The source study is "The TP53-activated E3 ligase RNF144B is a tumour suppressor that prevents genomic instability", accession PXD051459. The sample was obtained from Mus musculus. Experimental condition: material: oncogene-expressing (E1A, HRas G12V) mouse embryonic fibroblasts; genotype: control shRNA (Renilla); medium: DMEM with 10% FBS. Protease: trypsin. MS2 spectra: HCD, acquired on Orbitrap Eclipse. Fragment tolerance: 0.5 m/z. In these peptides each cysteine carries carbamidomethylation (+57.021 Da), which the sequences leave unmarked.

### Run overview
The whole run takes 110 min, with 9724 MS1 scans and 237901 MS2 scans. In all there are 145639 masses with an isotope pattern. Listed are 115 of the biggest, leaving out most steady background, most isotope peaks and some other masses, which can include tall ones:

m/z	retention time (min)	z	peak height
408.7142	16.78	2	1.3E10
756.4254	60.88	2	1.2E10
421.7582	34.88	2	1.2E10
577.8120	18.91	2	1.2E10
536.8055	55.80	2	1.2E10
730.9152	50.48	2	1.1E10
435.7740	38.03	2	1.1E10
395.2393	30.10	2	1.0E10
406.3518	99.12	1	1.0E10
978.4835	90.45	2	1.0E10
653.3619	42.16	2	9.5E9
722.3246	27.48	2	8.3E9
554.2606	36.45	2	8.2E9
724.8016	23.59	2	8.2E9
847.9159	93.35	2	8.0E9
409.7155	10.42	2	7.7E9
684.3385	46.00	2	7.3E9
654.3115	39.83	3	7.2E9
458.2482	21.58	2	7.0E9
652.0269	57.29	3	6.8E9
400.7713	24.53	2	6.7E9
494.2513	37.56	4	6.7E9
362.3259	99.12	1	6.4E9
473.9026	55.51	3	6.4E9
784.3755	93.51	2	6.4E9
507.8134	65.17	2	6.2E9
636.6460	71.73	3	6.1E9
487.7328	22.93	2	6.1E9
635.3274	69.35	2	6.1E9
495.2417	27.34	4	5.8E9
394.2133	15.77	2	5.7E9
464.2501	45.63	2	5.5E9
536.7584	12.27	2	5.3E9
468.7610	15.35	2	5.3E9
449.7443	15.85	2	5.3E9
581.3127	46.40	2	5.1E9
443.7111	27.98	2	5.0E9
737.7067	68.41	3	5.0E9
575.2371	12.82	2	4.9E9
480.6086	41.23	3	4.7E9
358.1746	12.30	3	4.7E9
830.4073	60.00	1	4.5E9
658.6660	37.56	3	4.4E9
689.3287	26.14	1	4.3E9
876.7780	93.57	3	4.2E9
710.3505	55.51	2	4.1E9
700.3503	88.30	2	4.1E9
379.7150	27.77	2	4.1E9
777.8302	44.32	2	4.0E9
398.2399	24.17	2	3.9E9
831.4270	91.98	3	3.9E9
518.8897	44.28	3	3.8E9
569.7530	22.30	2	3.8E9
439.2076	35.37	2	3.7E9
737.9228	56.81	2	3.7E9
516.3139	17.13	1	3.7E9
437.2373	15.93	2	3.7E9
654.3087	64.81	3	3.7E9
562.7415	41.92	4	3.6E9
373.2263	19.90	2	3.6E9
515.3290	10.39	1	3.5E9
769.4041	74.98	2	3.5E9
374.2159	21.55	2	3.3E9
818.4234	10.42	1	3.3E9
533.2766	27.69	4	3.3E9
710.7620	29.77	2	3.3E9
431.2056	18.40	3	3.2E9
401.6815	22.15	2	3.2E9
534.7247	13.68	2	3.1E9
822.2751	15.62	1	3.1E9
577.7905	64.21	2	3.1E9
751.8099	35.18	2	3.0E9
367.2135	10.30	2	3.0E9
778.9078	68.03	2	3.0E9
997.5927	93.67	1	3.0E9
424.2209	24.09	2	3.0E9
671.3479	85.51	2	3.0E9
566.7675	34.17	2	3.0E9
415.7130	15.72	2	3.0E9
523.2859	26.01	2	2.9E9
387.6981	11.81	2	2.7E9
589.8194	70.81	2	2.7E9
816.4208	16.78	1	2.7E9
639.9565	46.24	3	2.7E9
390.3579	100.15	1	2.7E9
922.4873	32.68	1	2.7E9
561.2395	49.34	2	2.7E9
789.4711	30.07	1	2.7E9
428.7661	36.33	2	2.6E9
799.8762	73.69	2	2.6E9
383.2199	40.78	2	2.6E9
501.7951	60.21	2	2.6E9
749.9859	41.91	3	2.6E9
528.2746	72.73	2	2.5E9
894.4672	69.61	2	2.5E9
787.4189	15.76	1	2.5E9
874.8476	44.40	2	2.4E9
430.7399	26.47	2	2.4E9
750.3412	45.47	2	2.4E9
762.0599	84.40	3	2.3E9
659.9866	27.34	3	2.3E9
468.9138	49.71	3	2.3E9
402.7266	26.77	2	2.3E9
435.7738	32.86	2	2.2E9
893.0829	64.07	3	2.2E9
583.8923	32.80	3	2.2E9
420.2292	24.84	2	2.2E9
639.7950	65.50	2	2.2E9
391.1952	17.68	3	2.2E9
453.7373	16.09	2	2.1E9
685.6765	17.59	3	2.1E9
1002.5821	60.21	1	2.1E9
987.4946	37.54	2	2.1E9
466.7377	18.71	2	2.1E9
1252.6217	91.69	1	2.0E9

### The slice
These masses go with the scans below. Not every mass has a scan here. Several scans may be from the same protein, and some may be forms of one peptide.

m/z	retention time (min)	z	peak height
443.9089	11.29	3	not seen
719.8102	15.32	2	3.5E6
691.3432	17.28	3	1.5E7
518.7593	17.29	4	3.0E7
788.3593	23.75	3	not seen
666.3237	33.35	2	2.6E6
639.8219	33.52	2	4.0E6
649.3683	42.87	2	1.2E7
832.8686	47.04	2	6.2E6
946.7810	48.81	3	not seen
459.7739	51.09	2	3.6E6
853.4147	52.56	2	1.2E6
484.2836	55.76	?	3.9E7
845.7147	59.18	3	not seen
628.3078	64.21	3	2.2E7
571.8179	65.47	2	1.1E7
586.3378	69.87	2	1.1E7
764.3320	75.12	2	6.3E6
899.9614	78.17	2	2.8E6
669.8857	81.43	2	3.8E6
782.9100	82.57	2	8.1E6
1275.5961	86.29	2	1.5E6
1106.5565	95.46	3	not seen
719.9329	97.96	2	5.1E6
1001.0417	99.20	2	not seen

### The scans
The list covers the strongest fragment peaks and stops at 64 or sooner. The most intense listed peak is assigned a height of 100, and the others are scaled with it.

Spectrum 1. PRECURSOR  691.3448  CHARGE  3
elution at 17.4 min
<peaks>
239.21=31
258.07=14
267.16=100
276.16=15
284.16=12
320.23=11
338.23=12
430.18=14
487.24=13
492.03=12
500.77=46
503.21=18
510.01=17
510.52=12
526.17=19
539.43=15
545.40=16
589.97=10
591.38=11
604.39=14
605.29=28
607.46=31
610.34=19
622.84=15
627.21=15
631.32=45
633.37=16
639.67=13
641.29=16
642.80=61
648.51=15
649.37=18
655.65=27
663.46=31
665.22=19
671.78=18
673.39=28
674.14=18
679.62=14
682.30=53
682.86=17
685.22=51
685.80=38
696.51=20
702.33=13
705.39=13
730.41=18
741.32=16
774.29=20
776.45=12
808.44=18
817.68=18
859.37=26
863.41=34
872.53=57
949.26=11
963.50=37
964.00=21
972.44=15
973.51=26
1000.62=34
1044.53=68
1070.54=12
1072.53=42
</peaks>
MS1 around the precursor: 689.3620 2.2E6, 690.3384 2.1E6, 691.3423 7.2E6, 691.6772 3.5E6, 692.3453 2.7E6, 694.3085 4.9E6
Interpreted peaks:
276.16: y2 +EK
526.17: y4 +SY
776.45: y6 +LH
863.41: y7 +S
1000.62: y8 +H
500.77: y8^2+
607.46: y11^2+ +GGV
671.78: y12^2+ +E
503.21: b5
631.32: b6 +Q
730.41: b7 +V
859.37: b8 +E
430.18: b8^2+
973.51: b10 +GG
487.24: b10^2+
1072.53: b11 +V
605.29: b12^2+ +H
705.39: b14^2+ +SL
817.68: b16^2+ +HS
963.50: b18^2+ +YE
642.80: b18^3+
696.51: b14-18^2+
808.44: b16-18^2+
258.07: b2 or y2-18
Likeliest peptide: RTSSAQVEGGVHSLHSYEK [0.99]
From: Inosine-5'-monophosphate dehydrogenase 2 (Impdh2, P24547)

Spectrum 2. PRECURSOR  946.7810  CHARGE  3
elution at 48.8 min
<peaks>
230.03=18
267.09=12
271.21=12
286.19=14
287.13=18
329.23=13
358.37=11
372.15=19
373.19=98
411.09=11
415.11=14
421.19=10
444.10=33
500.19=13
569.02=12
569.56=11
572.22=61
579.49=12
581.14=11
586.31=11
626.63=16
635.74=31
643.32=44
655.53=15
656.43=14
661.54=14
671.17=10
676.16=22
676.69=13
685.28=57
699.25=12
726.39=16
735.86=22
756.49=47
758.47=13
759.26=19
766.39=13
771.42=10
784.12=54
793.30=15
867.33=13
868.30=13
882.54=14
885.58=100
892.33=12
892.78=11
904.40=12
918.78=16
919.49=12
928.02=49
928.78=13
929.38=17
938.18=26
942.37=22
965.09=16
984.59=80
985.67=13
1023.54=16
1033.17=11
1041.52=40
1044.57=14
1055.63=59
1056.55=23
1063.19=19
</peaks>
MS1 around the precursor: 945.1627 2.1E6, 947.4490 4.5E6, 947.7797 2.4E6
Interpreted peaks:
373.19: y3 +PEK
444.10: y4 +A
572.22: y6 +GA
643.32: y7 +A
756.49: y8 +L
885.58: y9 +E
984.59: y10 +V
1055.63: y11 +A
735.86: y15^2+
267.09: b2 +EH
942.37: b9
1041.52: b10 +V
635.74: b12^2+ +DN
685.28: b13^2+ +V
892.33: b17^2+
928.02: b18^2+ +A
421.19: b4-18
581.14: b5-18
766.39: b7-18
1023.54: b10-18
1033.17: b20-18^2+
784.12: b7 or b15-18^2+
985.67: y10 isotope
1056.55: y11 isotope
Likeliest peptide: EHATCGQTGVDNVQSAQAVELAGAAPEK [0.99]
From: Midasin (Mdn1, A2ANY6)

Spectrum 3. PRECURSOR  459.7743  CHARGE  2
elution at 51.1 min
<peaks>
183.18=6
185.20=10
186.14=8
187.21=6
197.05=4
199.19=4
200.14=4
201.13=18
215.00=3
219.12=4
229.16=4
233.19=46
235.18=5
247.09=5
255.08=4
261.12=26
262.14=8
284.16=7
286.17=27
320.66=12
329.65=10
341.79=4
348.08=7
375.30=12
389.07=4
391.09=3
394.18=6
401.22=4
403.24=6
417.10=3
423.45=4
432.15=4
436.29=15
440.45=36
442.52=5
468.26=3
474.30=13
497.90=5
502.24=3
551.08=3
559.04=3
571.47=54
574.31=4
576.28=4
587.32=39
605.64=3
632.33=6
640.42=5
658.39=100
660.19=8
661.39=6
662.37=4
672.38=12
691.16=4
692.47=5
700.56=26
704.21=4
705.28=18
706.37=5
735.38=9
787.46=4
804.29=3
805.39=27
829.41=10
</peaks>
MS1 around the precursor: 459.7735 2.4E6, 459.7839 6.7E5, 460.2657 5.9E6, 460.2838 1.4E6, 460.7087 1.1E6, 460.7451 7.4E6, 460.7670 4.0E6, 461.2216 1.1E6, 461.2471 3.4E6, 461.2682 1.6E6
Interpreted peaks:
262.14: y2 +SR
375.30: y3 +I
474.30: y4 +V
571.47: y5 +P
286.17: y5^2+
658.39: y6 +S
329.65: y6^2+
805.39: y7 +F
261.12: b2 +LF
640.42: y6-18
320.66: y6-18^2+
787.46: y7-18
233.19: a2
Likeliest peptide: LFSPVISR [0.99]
From: DENN domain-containing protein 4C (Dennd4c, A6H8H2)

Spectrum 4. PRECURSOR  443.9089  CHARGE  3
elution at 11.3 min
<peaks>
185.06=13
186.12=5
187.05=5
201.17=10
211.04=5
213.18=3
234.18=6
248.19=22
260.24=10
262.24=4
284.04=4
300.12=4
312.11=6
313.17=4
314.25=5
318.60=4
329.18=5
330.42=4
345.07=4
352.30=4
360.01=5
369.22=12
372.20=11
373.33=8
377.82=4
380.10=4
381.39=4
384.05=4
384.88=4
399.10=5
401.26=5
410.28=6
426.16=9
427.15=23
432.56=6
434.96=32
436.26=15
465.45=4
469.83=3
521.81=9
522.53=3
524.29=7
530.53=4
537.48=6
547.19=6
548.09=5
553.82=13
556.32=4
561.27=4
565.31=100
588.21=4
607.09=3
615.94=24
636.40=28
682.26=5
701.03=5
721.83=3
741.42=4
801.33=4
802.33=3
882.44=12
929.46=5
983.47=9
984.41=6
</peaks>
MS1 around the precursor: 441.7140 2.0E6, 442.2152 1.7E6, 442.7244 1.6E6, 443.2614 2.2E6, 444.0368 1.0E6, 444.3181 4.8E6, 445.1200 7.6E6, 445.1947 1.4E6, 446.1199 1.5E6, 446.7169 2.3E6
Interpreted peaks:
248.19: y2 +TK
588.21: y5 +PQD
801.33: y7 +GR
929.46: y8 +Q
465.45: y8^2+
521.81: y9^2+ +L
565.31: y10^2+ +S
615.94: y11^2+ +T
201.17: b2 +VT
372.20: b7^2+
260.24: a3
Likeliest peptide: VTSLQGRPQDTK [0.90]

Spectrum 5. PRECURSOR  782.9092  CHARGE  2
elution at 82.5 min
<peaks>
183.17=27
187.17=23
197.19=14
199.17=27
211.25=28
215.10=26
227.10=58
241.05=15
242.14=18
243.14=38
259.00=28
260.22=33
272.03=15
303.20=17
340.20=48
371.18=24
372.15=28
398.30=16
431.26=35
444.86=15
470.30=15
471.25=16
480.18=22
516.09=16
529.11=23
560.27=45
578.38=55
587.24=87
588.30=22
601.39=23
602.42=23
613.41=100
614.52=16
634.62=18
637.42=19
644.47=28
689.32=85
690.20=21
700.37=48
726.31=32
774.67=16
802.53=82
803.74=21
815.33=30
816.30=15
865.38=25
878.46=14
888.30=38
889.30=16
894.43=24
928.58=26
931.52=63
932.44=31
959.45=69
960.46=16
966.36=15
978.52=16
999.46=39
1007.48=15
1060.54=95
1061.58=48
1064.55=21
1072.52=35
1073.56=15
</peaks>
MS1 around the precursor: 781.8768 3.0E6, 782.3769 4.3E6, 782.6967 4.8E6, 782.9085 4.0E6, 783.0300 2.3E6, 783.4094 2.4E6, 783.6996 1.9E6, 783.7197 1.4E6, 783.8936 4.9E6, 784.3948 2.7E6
Interpreted peaks:
260.22: y2 +LK
587.24: y5 +PDD
700.37: y6 +L
815.33: y7 +D
928.58: y8 +L
999.46: y9 +A
613.41: y11^2+ +PE
726.31: y13^2+ +PE
211.25: b2 +LP
340.20: b3 +E
637.42: b6 +PEA
865.38: b8 +LD
978.52: b9 +L
242.14: y2-18
183.17: a2
588.30: y5 isotope
816.30: y7 isotope
Likeliest peptide: LPEPEALDLPDDLK [0.99]
From: Midasin (Mdn1, A2ANY6)

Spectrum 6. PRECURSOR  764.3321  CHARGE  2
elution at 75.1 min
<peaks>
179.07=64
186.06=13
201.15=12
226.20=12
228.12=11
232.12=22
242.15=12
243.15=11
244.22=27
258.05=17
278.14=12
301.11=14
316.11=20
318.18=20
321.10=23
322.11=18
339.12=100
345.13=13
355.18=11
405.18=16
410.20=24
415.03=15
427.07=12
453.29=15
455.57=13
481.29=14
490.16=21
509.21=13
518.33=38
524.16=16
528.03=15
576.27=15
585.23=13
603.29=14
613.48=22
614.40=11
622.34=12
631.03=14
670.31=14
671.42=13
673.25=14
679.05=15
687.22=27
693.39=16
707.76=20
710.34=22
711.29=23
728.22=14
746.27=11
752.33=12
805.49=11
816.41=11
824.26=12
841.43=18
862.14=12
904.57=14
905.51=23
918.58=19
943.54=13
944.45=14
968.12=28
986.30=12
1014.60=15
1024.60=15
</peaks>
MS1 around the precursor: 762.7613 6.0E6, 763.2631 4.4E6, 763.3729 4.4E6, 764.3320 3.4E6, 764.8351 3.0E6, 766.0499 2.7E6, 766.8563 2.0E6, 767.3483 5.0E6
Interpreted peaks:
179.07: y1 +C
339.12: y2 +C
410.20: y3 +A
524.16: y4 +N
687.22: y5 +Y
201.15: b2 +LS
841.43: b8
321.10: y2-18
710.34: b7-18
711.29: b7-17
Likeliest peptide: LSLDGQNIYNACC [0.99]
From: Polypyrimidine tract-binding protein 1 (Ptbp1, P17225)

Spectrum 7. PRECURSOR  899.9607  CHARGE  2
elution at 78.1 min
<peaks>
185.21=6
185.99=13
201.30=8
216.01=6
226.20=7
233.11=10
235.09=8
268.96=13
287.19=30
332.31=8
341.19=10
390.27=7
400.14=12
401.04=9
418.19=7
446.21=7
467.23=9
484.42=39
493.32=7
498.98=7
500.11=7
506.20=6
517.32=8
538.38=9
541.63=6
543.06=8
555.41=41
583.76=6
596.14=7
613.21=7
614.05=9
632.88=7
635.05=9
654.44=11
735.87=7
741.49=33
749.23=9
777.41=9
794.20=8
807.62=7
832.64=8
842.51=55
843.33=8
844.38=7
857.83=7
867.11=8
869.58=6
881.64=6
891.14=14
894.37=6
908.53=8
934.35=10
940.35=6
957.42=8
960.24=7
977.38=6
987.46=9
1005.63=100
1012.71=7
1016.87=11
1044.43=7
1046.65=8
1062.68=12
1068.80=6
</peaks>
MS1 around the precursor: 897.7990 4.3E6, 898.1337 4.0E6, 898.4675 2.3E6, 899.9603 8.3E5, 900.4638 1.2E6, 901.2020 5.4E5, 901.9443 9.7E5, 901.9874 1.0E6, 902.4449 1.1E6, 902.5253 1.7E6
Interpreted peaks:
484.42: y4
555.41: y5 +A
654.44: y6 +V
741.49: y7 +S
842.51: y8 +T
1005.63: y9 +Y
807.62: y14^2+
185.99: b2 +AN
287.19: b3 +T
418.19: b4 +M
517.32: b5 +V
957.42: b8 +NYY
467.23: y4-17
538.38: y5-17
400.14: b4-18
613.21: b6-18
777.41: b7-17
940.35: b8-17
390.27: a4
891.14: prec-18^2+
843.33: y8 isotope
Likeliest peptide: ANTMVNYYTSVAPVLR [0.99]
From: Polypyrimidine tract-binding protein 1 (Ptbp1, P17225)

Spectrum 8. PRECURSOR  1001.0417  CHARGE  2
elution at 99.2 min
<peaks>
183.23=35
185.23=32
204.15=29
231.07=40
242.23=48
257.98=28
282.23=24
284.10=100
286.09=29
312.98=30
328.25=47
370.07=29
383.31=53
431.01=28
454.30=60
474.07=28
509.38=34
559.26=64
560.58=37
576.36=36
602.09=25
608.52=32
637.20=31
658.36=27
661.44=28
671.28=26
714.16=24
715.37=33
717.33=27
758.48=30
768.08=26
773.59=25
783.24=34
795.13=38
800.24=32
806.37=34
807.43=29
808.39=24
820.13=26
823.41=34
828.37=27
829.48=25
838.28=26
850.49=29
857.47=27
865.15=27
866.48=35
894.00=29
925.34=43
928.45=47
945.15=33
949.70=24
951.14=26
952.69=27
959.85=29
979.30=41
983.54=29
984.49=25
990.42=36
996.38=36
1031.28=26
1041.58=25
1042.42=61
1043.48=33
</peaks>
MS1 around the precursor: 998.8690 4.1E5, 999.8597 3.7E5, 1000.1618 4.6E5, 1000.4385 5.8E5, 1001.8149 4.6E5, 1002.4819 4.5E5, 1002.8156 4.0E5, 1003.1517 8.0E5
Interpreted peaks:
559.26: y5
658.36: y6 +V
715.37: y7 +G
828.37: y8 +L
284.10: b3 +[+42.0106]-AAV
383.31: b4 +V
454.30: b5 +A
1042.42: b10
1043.48: b10 isotope
Likeliest peptide: [+42.0106]-AAVVAMDTQLMLGVGLIEK [0.99]
From: DENN domain-containing protein 10 (Dennd10, Q9D8N2)

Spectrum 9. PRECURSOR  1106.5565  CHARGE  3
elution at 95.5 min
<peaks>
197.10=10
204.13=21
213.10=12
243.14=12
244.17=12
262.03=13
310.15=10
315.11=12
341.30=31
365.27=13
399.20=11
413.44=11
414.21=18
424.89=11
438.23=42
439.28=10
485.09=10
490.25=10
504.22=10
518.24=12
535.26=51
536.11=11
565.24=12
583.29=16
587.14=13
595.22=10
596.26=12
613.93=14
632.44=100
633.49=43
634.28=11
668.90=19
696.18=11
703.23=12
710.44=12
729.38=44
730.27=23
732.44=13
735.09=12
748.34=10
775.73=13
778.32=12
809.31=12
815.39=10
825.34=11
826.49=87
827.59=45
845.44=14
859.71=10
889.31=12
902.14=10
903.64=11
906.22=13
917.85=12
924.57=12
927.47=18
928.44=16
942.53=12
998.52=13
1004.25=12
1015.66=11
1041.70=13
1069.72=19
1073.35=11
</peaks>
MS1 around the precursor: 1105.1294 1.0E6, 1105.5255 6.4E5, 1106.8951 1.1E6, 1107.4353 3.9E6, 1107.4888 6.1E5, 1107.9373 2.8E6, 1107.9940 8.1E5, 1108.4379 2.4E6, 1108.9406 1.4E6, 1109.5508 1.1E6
Interpreted peaks:
244.17: y2 +PK
341.30: y3 +P
438.23: y4 +P
535.26: y5 +P
632.44: y6 +P
729.38: y7 +P
365.27: y7^2+
826.49: y8 +P
927.47: y9 +T
998.52: y10 +A
1069.72: y11 +A
732.44: b7
845.44: b8 +L
1015.66: b10 +LG
213.10: b2-18
518.24: y5-17 or a5
439.28: y4 isotope
536.11: y5 isotope
633.49: y6 isotope
730.27: y7 isotope
827.59: y8 isotope
Likeliest peptide: VMTTLSVLLGVDLGSMDEEEEAATPPPPPPPK [0.90]
From: Stress-induced-phosphoprotein 1 (Stip1, Q60864)

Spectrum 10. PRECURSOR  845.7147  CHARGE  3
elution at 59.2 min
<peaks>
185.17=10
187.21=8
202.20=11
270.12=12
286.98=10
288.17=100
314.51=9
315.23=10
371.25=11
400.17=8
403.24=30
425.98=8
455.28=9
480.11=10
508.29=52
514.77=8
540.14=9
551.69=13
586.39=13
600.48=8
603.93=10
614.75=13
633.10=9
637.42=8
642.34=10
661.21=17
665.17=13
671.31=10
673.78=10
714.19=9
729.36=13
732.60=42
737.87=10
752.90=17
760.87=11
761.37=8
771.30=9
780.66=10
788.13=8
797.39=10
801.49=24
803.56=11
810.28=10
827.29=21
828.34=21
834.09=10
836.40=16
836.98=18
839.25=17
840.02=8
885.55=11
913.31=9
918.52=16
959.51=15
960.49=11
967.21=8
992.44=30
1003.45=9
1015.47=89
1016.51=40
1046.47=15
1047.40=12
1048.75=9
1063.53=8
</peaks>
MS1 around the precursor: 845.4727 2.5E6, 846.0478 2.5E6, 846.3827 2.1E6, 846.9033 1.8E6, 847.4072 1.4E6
Interpreted peaks:
661.21: y6
732.60: y7 +A
918.52: y8 +W
1015.47: y9 +P
508.29: y9^2+
371.25: b3 +KLE
729.36: b6 +END
959.51: b8 +DD
1046.47: b9 +S
603.93: b10^2+ +C
760.87: b13^2+ +LNS
960.49: b8 isotope
1016.51: y9 isotope
1047.40: b9 isotope
Likeliest peptide: KLEENDDDSCLNSPWADNTALK [0.99]
From: Cilia- and flagella-associated protein 298 (Cfap298, Q8BL95)

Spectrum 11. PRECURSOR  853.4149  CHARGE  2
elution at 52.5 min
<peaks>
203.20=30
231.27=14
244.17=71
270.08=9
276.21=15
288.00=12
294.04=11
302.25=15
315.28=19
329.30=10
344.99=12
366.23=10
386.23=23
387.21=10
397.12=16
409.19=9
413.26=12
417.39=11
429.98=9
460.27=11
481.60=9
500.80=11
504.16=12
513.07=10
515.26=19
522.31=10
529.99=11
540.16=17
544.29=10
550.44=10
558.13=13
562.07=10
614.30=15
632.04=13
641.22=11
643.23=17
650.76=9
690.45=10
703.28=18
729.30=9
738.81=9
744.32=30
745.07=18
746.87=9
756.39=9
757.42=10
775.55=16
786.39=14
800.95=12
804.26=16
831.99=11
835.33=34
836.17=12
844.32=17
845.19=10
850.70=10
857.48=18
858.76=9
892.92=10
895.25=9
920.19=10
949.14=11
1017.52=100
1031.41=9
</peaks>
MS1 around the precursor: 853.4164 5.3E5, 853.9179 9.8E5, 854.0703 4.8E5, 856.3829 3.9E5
Interpreted peaks:
244.17: y2 +PK
315.28: y3 +A
386.23: y4 +A
515.26: y5 +E
643.23: y6 +Q
744.32: y7 +T
857.48: y8 +I
1017.52: y9 +C
775.55: y15^2+
288.00: b3 +VGM
270.08: b3-18
558.13: b7-18
844.32: prec-18^2+
Likeliest peptide: VGMGSGSICITQEAAPK [0.99]
From: a variant or close relative of Inosine-5'-monophosphate dehydrogenase 2 (Impdh2, P24547)

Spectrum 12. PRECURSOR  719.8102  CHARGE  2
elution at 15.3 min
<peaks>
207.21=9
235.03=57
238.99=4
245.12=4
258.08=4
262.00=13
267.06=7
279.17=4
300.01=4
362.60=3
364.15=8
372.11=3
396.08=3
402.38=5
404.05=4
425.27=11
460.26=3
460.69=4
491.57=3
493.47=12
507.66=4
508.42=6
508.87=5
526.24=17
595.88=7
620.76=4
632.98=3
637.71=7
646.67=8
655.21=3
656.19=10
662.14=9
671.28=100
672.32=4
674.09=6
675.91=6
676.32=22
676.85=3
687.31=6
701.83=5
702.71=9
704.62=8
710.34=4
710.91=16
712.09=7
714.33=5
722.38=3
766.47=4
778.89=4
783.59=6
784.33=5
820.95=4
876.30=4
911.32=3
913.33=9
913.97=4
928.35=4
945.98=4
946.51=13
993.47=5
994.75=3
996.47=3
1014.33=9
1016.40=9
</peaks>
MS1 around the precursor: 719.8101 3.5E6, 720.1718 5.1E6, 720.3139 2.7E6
Interpreted peaks:
262.00: y2 +DK
425.27: y3 +Y
526.24: y4 +T
655.21: y5 +E
946.51: y7 +YQ
671.28: y10^2+ +HEE
235.03: b2 +PH
364.15: b3 +E
493.47: b4 +E
656.19: b5 +Y
784.33: b6 +Q
913.33: b7 +E
1014.33: b8 +T
245.12: y2-17
928.35: y7-18
996.47: b8-18
207.21: a2
710.91: prec-18^2+
Likeliest peptide: PHEEYQETYDK [0.99]
From: H/ACA ribonucleoprotein complex subunit 2 (Nhp2, Q9CRB2)

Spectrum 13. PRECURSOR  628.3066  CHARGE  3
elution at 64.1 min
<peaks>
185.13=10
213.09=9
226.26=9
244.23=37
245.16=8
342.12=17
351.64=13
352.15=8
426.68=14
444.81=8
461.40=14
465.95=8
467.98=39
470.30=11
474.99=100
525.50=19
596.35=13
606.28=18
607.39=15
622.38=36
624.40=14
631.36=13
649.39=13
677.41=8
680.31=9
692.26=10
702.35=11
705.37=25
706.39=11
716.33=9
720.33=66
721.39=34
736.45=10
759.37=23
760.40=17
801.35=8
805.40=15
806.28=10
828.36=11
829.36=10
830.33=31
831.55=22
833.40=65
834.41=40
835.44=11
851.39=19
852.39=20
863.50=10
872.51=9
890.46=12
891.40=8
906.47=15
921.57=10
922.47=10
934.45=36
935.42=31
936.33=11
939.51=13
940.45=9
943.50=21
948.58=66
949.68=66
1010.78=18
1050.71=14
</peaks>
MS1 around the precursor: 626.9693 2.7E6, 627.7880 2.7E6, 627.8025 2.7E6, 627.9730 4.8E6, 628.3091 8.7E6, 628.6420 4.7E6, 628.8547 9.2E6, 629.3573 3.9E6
Interpreted peaks:
948.58: y8
525.50: y9^2+ +T
906.47: y16^2+
467.98: b9^2+
631.36: b12^2+ +IGR
342.12: y3-18
716.33: b7-17
474.99: y8^2+ or y4
Likeliest peptide: ADLAAQYTTIGRM[+15.9949]DQGR [0.50]
From: cDNA fis, clone TRACH3001759, highly similar to Mus musculus N-sulfoglucosamine sulfohydrolase (sulfamidase) (Sgsh, Q6ZQM7), if the peptide is right

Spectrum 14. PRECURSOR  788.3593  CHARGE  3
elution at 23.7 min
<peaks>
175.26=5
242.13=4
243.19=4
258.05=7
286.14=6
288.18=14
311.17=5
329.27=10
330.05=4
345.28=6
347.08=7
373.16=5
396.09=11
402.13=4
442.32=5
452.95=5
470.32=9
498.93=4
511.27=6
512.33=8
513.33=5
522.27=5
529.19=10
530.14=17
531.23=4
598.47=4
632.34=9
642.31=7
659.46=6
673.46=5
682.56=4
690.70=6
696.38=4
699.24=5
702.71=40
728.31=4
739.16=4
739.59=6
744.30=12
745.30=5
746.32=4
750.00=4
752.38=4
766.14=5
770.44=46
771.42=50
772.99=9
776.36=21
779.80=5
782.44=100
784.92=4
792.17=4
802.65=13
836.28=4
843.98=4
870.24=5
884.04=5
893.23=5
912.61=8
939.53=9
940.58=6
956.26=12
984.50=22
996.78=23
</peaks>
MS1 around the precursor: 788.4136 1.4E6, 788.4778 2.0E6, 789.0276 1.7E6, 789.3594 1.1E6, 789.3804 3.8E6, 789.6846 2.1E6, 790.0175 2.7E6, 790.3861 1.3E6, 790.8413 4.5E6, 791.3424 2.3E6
Interpreted peaks:
175.26: y1 +R
673.46: y6
802.65: y7 +E
939.53: y8 +H
470.32: y8^2+
996.78: y9 +G
884.04: y17^2+
912.61: y18^2+ +G
956.26: y19^2+ +S
984.50: y20^2+ +G
702.71: y21^3+ +H
396.09: b3 +EEH
522.27: b5-18
782.44: prec-18^3+
940.58: y8 isotope
Likeliest peptide: EEHGSGAADANQAEGHESNLIAR [0.99]
From: Midasin (Mdn1, A2ANY6)

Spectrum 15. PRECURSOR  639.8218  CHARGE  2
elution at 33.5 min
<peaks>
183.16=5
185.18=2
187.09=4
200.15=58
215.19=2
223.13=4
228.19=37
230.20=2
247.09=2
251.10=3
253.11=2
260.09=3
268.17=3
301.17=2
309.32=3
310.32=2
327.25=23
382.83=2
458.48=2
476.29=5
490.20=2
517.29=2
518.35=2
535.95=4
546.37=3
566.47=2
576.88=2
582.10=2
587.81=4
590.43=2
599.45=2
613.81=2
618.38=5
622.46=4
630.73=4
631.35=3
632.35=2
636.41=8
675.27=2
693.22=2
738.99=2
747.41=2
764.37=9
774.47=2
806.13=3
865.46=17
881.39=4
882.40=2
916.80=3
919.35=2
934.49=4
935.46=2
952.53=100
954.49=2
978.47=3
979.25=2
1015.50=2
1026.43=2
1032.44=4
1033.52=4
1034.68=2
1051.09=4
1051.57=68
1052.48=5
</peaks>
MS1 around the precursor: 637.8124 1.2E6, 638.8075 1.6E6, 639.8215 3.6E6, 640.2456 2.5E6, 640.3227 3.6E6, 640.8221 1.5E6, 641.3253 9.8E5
Interpreted peaks:
476.29: y4
636.41: y5 +C
764.37: y6 +Q
382.83: y6^2+
865.46: y7 +T
952.53: y8 +S
1051.57: y9 +V
228.19: b2 +NL
327.25: b3 +V
618.38: y5-18
934.49: y8-18
309.32: b3-18
200.15: a2
1052.48: y9 isotope
Likeliest peptide: NLVSTQCSELK [0.99]
From: Midasin (Mdn1, A2ANY6)

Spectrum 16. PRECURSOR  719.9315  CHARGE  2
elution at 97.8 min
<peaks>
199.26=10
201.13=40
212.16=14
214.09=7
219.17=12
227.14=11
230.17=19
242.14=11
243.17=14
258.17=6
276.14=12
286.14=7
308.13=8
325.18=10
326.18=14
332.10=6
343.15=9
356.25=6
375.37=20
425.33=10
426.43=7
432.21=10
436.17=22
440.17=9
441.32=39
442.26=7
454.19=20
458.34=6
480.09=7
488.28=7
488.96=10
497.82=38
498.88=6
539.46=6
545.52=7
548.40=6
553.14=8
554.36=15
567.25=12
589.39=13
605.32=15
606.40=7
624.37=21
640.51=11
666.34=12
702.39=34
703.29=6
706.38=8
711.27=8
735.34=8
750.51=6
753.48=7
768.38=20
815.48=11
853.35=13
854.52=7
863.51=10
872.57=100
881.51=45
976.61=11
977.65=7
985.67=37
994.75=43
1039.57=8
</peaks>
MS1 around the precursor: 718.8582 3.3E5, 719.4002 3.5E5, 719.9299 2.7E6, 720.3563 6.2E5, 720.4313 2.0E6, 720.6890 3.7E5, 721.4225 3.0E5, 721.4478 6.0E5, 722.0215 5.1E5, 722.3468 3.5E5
Interpreted peaks:
276.14: y2 +EK
375.37: y3 +V
488.28: y4 +L
589.39: y5 +T
702.39: y6 +L
815.48: y7 +L
872.57: y8 +G
985.67: y9 +L
326.18: b3 +[-17.0265]-QLT
454.19: b4 +Q
567.25: b5 +L
624.37: b6 +G
258.17: y2-18
548.40: y10-18^2+
308.13: b3-18
436.17: b4-18
539.46: a5
703.29: y6 isotope
Likeliest peptide: [-17.0265]-QLTQLGLLTLVEK [0.99]
From: DENN domain-containing protein 4C (Dennd4c, A6H8H2)

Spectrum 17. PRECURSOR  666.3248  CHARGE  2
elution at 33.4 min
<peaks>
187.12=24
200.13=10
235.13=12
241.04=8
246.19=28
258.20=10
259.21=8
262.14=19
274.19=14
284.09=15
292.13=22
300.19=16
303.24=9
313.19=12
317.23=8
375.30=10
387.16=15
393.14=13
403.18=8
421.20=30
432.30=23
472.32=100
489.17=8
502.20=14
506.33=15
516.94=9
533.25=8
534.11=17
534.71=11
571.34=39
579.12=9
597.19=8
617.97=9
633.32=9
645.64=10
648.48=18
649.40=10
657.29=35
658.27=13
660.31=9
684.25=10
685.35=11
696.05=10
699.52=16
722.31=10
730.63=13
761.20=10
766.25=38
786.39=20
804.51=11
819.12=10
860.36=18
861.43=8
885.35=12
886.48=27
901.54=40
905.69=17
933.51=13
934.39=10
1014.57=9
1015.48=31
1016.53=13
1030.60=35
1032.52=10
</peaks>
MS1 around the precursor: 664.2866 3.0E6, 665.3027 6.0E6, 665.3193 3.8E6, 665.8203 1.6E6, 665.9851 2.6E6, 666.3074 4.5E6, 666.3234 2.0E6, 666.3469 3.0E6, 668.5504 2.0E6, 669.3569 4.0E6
Interpreted peaks:
375.30: y3 +SIR
472.32: y4 +P
571.34: y5 +V
699.52: y6 +Q
786.39: y7 +S
901.54: y8 +D
1030.60: y9 +E
633.32: b6
860.36: b8 +QV
284.09: b3-18
274.19: a3
403.18: a4
657.29: prec-18^2+
861.43: b8 isotope
Likeliest peptide: ATEEDSQVPSIR [0.99]
From: Polypeptide N-acetylgalactosaminyltransferase 1 (Galnt1, O08912)

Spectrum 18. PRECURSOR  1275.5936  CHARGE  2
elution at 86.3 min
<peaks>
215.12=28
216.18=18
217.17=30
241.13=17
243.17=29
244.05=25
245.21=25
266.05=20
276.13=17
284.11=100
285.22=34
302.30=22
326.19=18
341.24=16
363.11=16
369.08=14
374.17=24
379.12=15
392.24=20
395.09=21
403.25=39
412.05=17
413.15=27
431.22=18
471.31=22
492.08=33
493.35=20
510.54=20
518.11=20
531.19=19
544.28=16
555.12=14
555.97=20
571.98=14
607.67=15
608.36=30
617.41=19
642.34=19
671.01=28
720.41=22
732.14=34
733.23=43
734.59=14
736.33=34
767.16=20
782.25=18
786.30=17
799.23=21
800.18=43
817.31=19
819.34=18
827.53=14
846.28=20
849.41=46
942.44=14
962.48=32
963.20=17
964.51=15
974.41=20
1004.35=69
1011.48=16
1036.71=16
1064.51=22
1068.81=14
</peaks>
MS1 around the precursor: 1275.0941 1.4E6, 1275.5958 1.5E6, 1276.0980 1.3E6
Interpreted peaks:
276.13: y2 +EK
363.11: y3 +S
492.08: y4 +E
720.41: y6 +LD
849.41: y7 +E
1064.51: y9 +TN
302.30: b3 +LST
544.28: b5 +LE
284.11: b3-18
Likeliest peptide: LSTLEPFEDQDLPTNELDESEK at M+1 [0.95]
From: Protein LTV1 homolog (Ltv1, Q6NSQ7)

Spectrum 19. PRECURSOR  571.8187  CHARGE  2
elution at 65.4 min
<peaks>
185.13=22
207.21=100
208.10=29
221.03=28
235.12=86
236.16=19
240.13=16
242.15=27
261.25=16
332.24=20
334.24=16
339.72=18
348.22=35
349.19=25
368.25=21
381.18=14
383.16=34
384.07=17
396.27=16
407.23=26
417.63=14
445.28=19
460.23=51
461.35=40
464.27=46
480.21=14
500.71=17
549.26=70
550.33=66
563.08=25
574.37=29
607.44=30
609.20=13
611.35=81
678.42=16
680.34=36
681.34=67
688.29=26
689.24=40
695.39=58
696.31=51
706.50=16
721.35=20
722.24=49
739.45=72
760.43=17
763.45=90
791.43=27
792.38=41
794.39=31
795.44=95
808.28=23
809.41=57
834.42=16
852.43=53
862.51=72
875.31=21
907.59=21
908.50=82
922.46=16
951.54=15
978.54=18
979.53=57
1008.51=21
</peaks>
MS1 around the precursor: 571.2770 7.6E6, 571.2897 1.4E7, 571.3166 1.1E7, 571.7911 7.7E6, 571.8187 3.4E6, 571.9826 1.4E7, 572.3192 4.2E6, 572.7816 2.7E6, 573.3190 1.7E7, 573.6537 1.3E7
Interpreted peaks:
681.34: y6
809.41: y8 +GA
908.50: y9 +V
235.12: b2 +HP
334.24: b3 +V
609.20: b6 +GAF
680.34: b7 +A
808.28: b8 +K
445.28: y4-18
978.54: b10-18
207.21: a2
791.43: b8-17 or y8-18
563.08: prec-18^2+
Likeliest peptide: HPVGAFAKTSK [0.85]
From: CYFIP-related Rac1 interactor B (Cyrib, Q921M7)

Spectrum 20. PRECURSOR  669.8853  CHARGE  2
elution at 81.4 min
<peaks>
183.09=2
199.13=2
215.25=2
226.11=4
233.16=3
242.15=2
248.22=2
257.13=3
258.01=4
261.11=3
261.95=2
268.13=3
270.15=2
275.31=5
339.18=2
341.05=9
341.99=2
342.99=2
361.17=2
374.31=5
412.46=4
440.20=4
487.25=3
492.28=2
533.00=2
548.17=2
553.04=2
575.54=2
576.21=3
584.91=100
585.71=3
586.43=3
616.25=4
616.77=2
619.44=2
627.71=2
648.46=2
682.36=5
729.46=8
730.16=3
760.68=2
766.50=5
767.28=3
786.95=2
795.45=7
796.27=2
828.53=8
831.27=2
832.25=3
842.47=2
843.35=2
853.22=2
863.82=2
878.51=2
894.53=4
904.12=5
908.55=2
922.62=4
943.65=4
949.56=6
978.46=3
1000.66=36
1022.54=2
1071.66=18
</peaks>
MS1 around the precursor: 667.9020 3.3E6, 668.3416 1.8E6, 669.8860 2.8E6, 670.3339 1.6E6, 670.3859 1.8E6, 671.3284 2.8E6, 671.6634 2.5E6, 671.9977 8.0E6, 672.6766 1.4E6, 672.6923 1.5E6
Interpreted peaks:
275.31: y2 +QK
374.31: y3 +V
487.25: y4 +L
616.25: y5 +E
729.46: y6 +L
828.53: y7 +V
943.65: y8 +D
1000.66: y9 +G
1071.66: y10 +A
584.91: y11^2+ +P
268.13: b3 +GLP
257.13: y2-18
Likeliest peptide: GLPAGDVLELVQK [0.99]
From: Polypeptide N-acetylgalactosaminyltransferase 1 (Galnt1, O08912)

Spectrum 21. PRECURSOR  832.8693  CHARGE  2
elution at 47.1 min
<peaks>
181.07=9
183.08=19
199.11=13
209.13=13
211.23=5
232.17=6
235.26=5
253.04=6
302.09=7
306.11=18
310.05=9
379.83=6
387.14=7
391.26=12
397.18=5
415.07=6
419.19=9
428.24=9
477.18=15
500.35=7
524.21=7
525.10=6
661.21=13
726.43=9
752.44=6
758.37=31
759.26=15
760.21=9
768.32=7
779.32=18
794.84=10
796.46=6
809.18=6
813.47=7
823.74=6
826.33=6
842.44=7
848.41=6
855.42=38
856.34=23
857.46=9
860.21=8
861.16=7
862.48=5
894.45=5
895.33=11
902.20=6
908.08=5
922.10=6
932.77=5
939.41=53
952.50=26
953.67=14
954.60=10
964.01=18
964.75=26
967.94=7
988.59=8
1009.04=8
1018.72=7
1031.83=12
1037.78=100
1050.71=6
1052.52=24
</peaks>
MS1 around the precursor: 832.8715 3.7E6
Interpreted peaks:
779.32: y7
939.41: y8 +C
1052.52: y9 +I
199.11: b2 +VV
500.35: b5 +EGD
726.43: b7 +LI
181.07: b2-18
310.05: b3-18
Likeliest peptide: VVEGDLICSDEDADK [0.90]
From: Pseudouridylate synthase PUS7L (Pus7l, Q8CE46)

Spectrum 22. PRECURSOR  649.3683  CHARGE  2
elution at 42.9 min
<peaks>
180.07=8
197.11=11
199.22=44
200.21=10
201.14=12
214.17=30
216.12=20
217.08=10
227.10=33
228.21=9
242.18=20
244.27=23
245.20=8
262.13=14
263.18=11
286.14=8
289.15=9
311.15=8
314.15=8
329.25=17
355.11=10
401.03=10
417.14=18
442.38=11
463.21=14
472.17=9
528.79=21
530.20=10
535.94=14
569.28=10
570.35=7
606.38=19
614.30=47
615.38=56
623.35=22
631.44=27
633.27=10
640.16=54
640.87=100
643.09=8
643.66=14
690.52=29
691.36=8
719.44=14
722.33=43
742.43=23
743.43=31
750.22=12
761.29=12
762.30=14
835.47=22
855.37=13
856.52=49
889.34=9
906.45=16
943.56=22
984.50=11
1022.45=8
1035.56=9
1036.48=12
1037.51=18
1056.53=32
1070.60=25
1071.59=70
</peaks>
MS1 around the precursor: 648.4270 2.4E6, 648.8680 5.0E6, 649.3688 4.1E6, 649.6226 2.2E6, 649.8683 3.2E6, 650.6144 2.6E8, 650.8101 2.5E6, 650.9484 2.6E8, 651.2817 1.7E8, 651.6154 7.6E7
Interpreted peaks:
244.27: y2 +PK
606.38: y5 +FSQ
719.44: y6 +L
856.52: y7 +H
943.56: y8 +S
1056.53: y9 +I
242.18: b2 +QI
442.38: b4 +IS
1037.51: b9-17
214.17: a2
640.16: prec-18^2+
Likeliest peptide: QIISHLFSQPK [0.99]
From: Nuclear pore complex protein Nup160 (Nup160, Q9Z0W3)

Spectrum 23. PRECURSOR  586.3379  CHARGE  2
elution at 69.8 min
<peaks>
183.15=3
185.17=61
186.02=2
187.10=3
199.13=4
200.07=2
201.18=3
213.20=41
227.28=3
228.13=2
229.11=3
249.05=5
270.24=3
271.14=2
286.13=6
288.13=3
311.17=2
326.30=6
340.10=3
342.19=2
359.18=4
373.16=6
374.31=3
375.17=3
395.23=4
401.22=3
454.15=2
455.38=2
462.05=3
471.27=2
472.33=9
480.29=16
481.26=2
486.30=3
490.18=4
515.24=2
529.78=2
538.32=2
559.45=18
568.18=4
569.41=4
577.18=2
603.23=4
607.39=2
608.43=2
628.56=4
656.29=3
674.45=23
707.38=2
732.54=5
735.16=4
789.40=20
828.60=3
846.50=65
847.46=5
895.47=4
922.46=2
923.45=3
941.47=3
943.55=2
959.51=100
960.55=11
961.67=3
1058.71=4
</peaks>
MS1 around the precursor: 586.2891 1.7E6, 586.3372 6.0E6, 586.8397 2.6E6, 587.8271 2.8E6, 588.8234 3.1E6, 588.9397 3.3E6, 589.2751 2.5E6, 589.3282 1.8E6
Interpreted peaks:
472.33: y4
559.45: y5 +S
674.45: y6 +N[+0.9840]
789.40: y7 +D
395.23: y7^2+
846.50: y8 +G
959.51: y9 +L
1058.71: y10 +V
213.20: b2 +LV
326.30: b3 +L
270.24: y2-18
941.47: y9-18
185.17: a2
480.29: b5-18 or y9^2+
847.46: y8 isotope
960.55: y9 isotope
Likeliest peptide: LVLGDN[+0.9840]SLAIR [0.99]
From: Aspartate aminotransferase, cytoplasmic (Got1, P05201)

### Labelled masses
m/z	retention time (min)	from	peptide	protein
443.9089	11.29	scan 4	VTSLQGRPQDTK	-
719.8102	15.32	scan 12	PHEEYQETYDK	Nhp2
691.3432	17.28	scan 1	RTSSAQVEGGVHSLHSYEK	Impdh2
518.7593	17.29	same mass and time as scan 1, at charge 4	RTSSAQVEGGVHSLHSYEK	Impdh2
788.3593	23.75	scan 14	EEHGSGAADANQAEGHESNLIAR	Mdn1
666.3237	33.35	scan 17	ATEEDSQVPSIR	Galnt1
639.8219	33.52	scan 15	NLVSTQCSELK	Mdn1
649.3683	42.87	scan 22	QIISHLFSQPK	Nup160
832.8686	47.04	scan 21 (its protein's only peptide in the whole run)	VVEGDLICSDEDADK	Pus7l (rests on one peptide)
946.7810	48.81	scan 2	EHATCGQTGVDNVQSAQAVELAGAAPEK	Mdn1
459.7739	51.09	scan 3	LFSPVISR	Dennd4c
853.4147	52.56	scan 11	VGMGSGSICITQEAAPK	a variant or close relative of Impdh2
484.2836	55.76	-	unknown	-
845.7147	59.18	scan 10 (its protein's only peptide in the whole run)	KLEENDDDSCLNSPWADNTALK	Cfap298 (rests on one peptide)
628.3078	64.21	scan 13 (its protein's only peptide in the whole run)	ADLAAQYTTIGRM[+15.9949]DQGR (uncertain)	Sgsh, if the peptide is right (rests on one peptide)
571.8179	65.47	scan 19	HPVGAFAKTSK	Cyrib
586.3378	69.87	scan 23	LVLGDN[+0.9840]SLAIR	Got1
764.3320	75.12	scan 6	LSLDGQNIYNACC	Ptbp1
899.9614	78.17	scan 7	ANTMVNYYTSVAPVLR	Ptbp1
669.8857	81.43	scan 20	GLPAGDVLELVQK	Galnt1
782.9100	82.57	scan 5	LPEPEALDLPDDLK	Mdn1
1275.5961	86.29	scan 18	LSTLEPFEDQDLPTNELDESEK at M+1	Ltv1
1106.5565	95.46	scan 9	VMTTLSVLLGVDLGSMDEEEEAATPPPPPPPK	Stip1
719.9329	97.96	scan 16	[-17.0265]-QLTQLGLLTLVEK	Dennd4c
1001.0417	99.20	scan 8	[+42.0106]-AAVVAMDTQLMLGVGLIEK	Dennd10

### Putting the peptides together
- Scans 1 and 11: 2 peptides of Inosine-5'-monophosphate dehydrogenase 2 (Impdh2, P24547) or of its close relatives.
- Scans 2, 5, 14 and 15: 4 peptides of Midasin (Mdn1, A2ANY6). These scans cover residues 2879-2889, 4863-4876, 5026-5053 and 5058-5080 of its 5589 residues.
- Scans 3 and 16: 2 peptides of DENN domain-containing protein 4C (Dennd4c, A6H8H2). These scans cover residues 287-299 and 1219-1226 of its 1906 residues.
- Scans 6 and 7: 2 peptides of Polypyrimidine tract-binding protein 1 (Ptbp1, P17225). These scans cover residues 106-121 and 238-250 of its 555 residues.
- Scans 17 and 20: 2 peptides of Polypeptide N-acetylgalactosaminyltransferase 1 (Galnt1, O08912). These scans cover residues 41-53 and 527-538 of its 559 residues.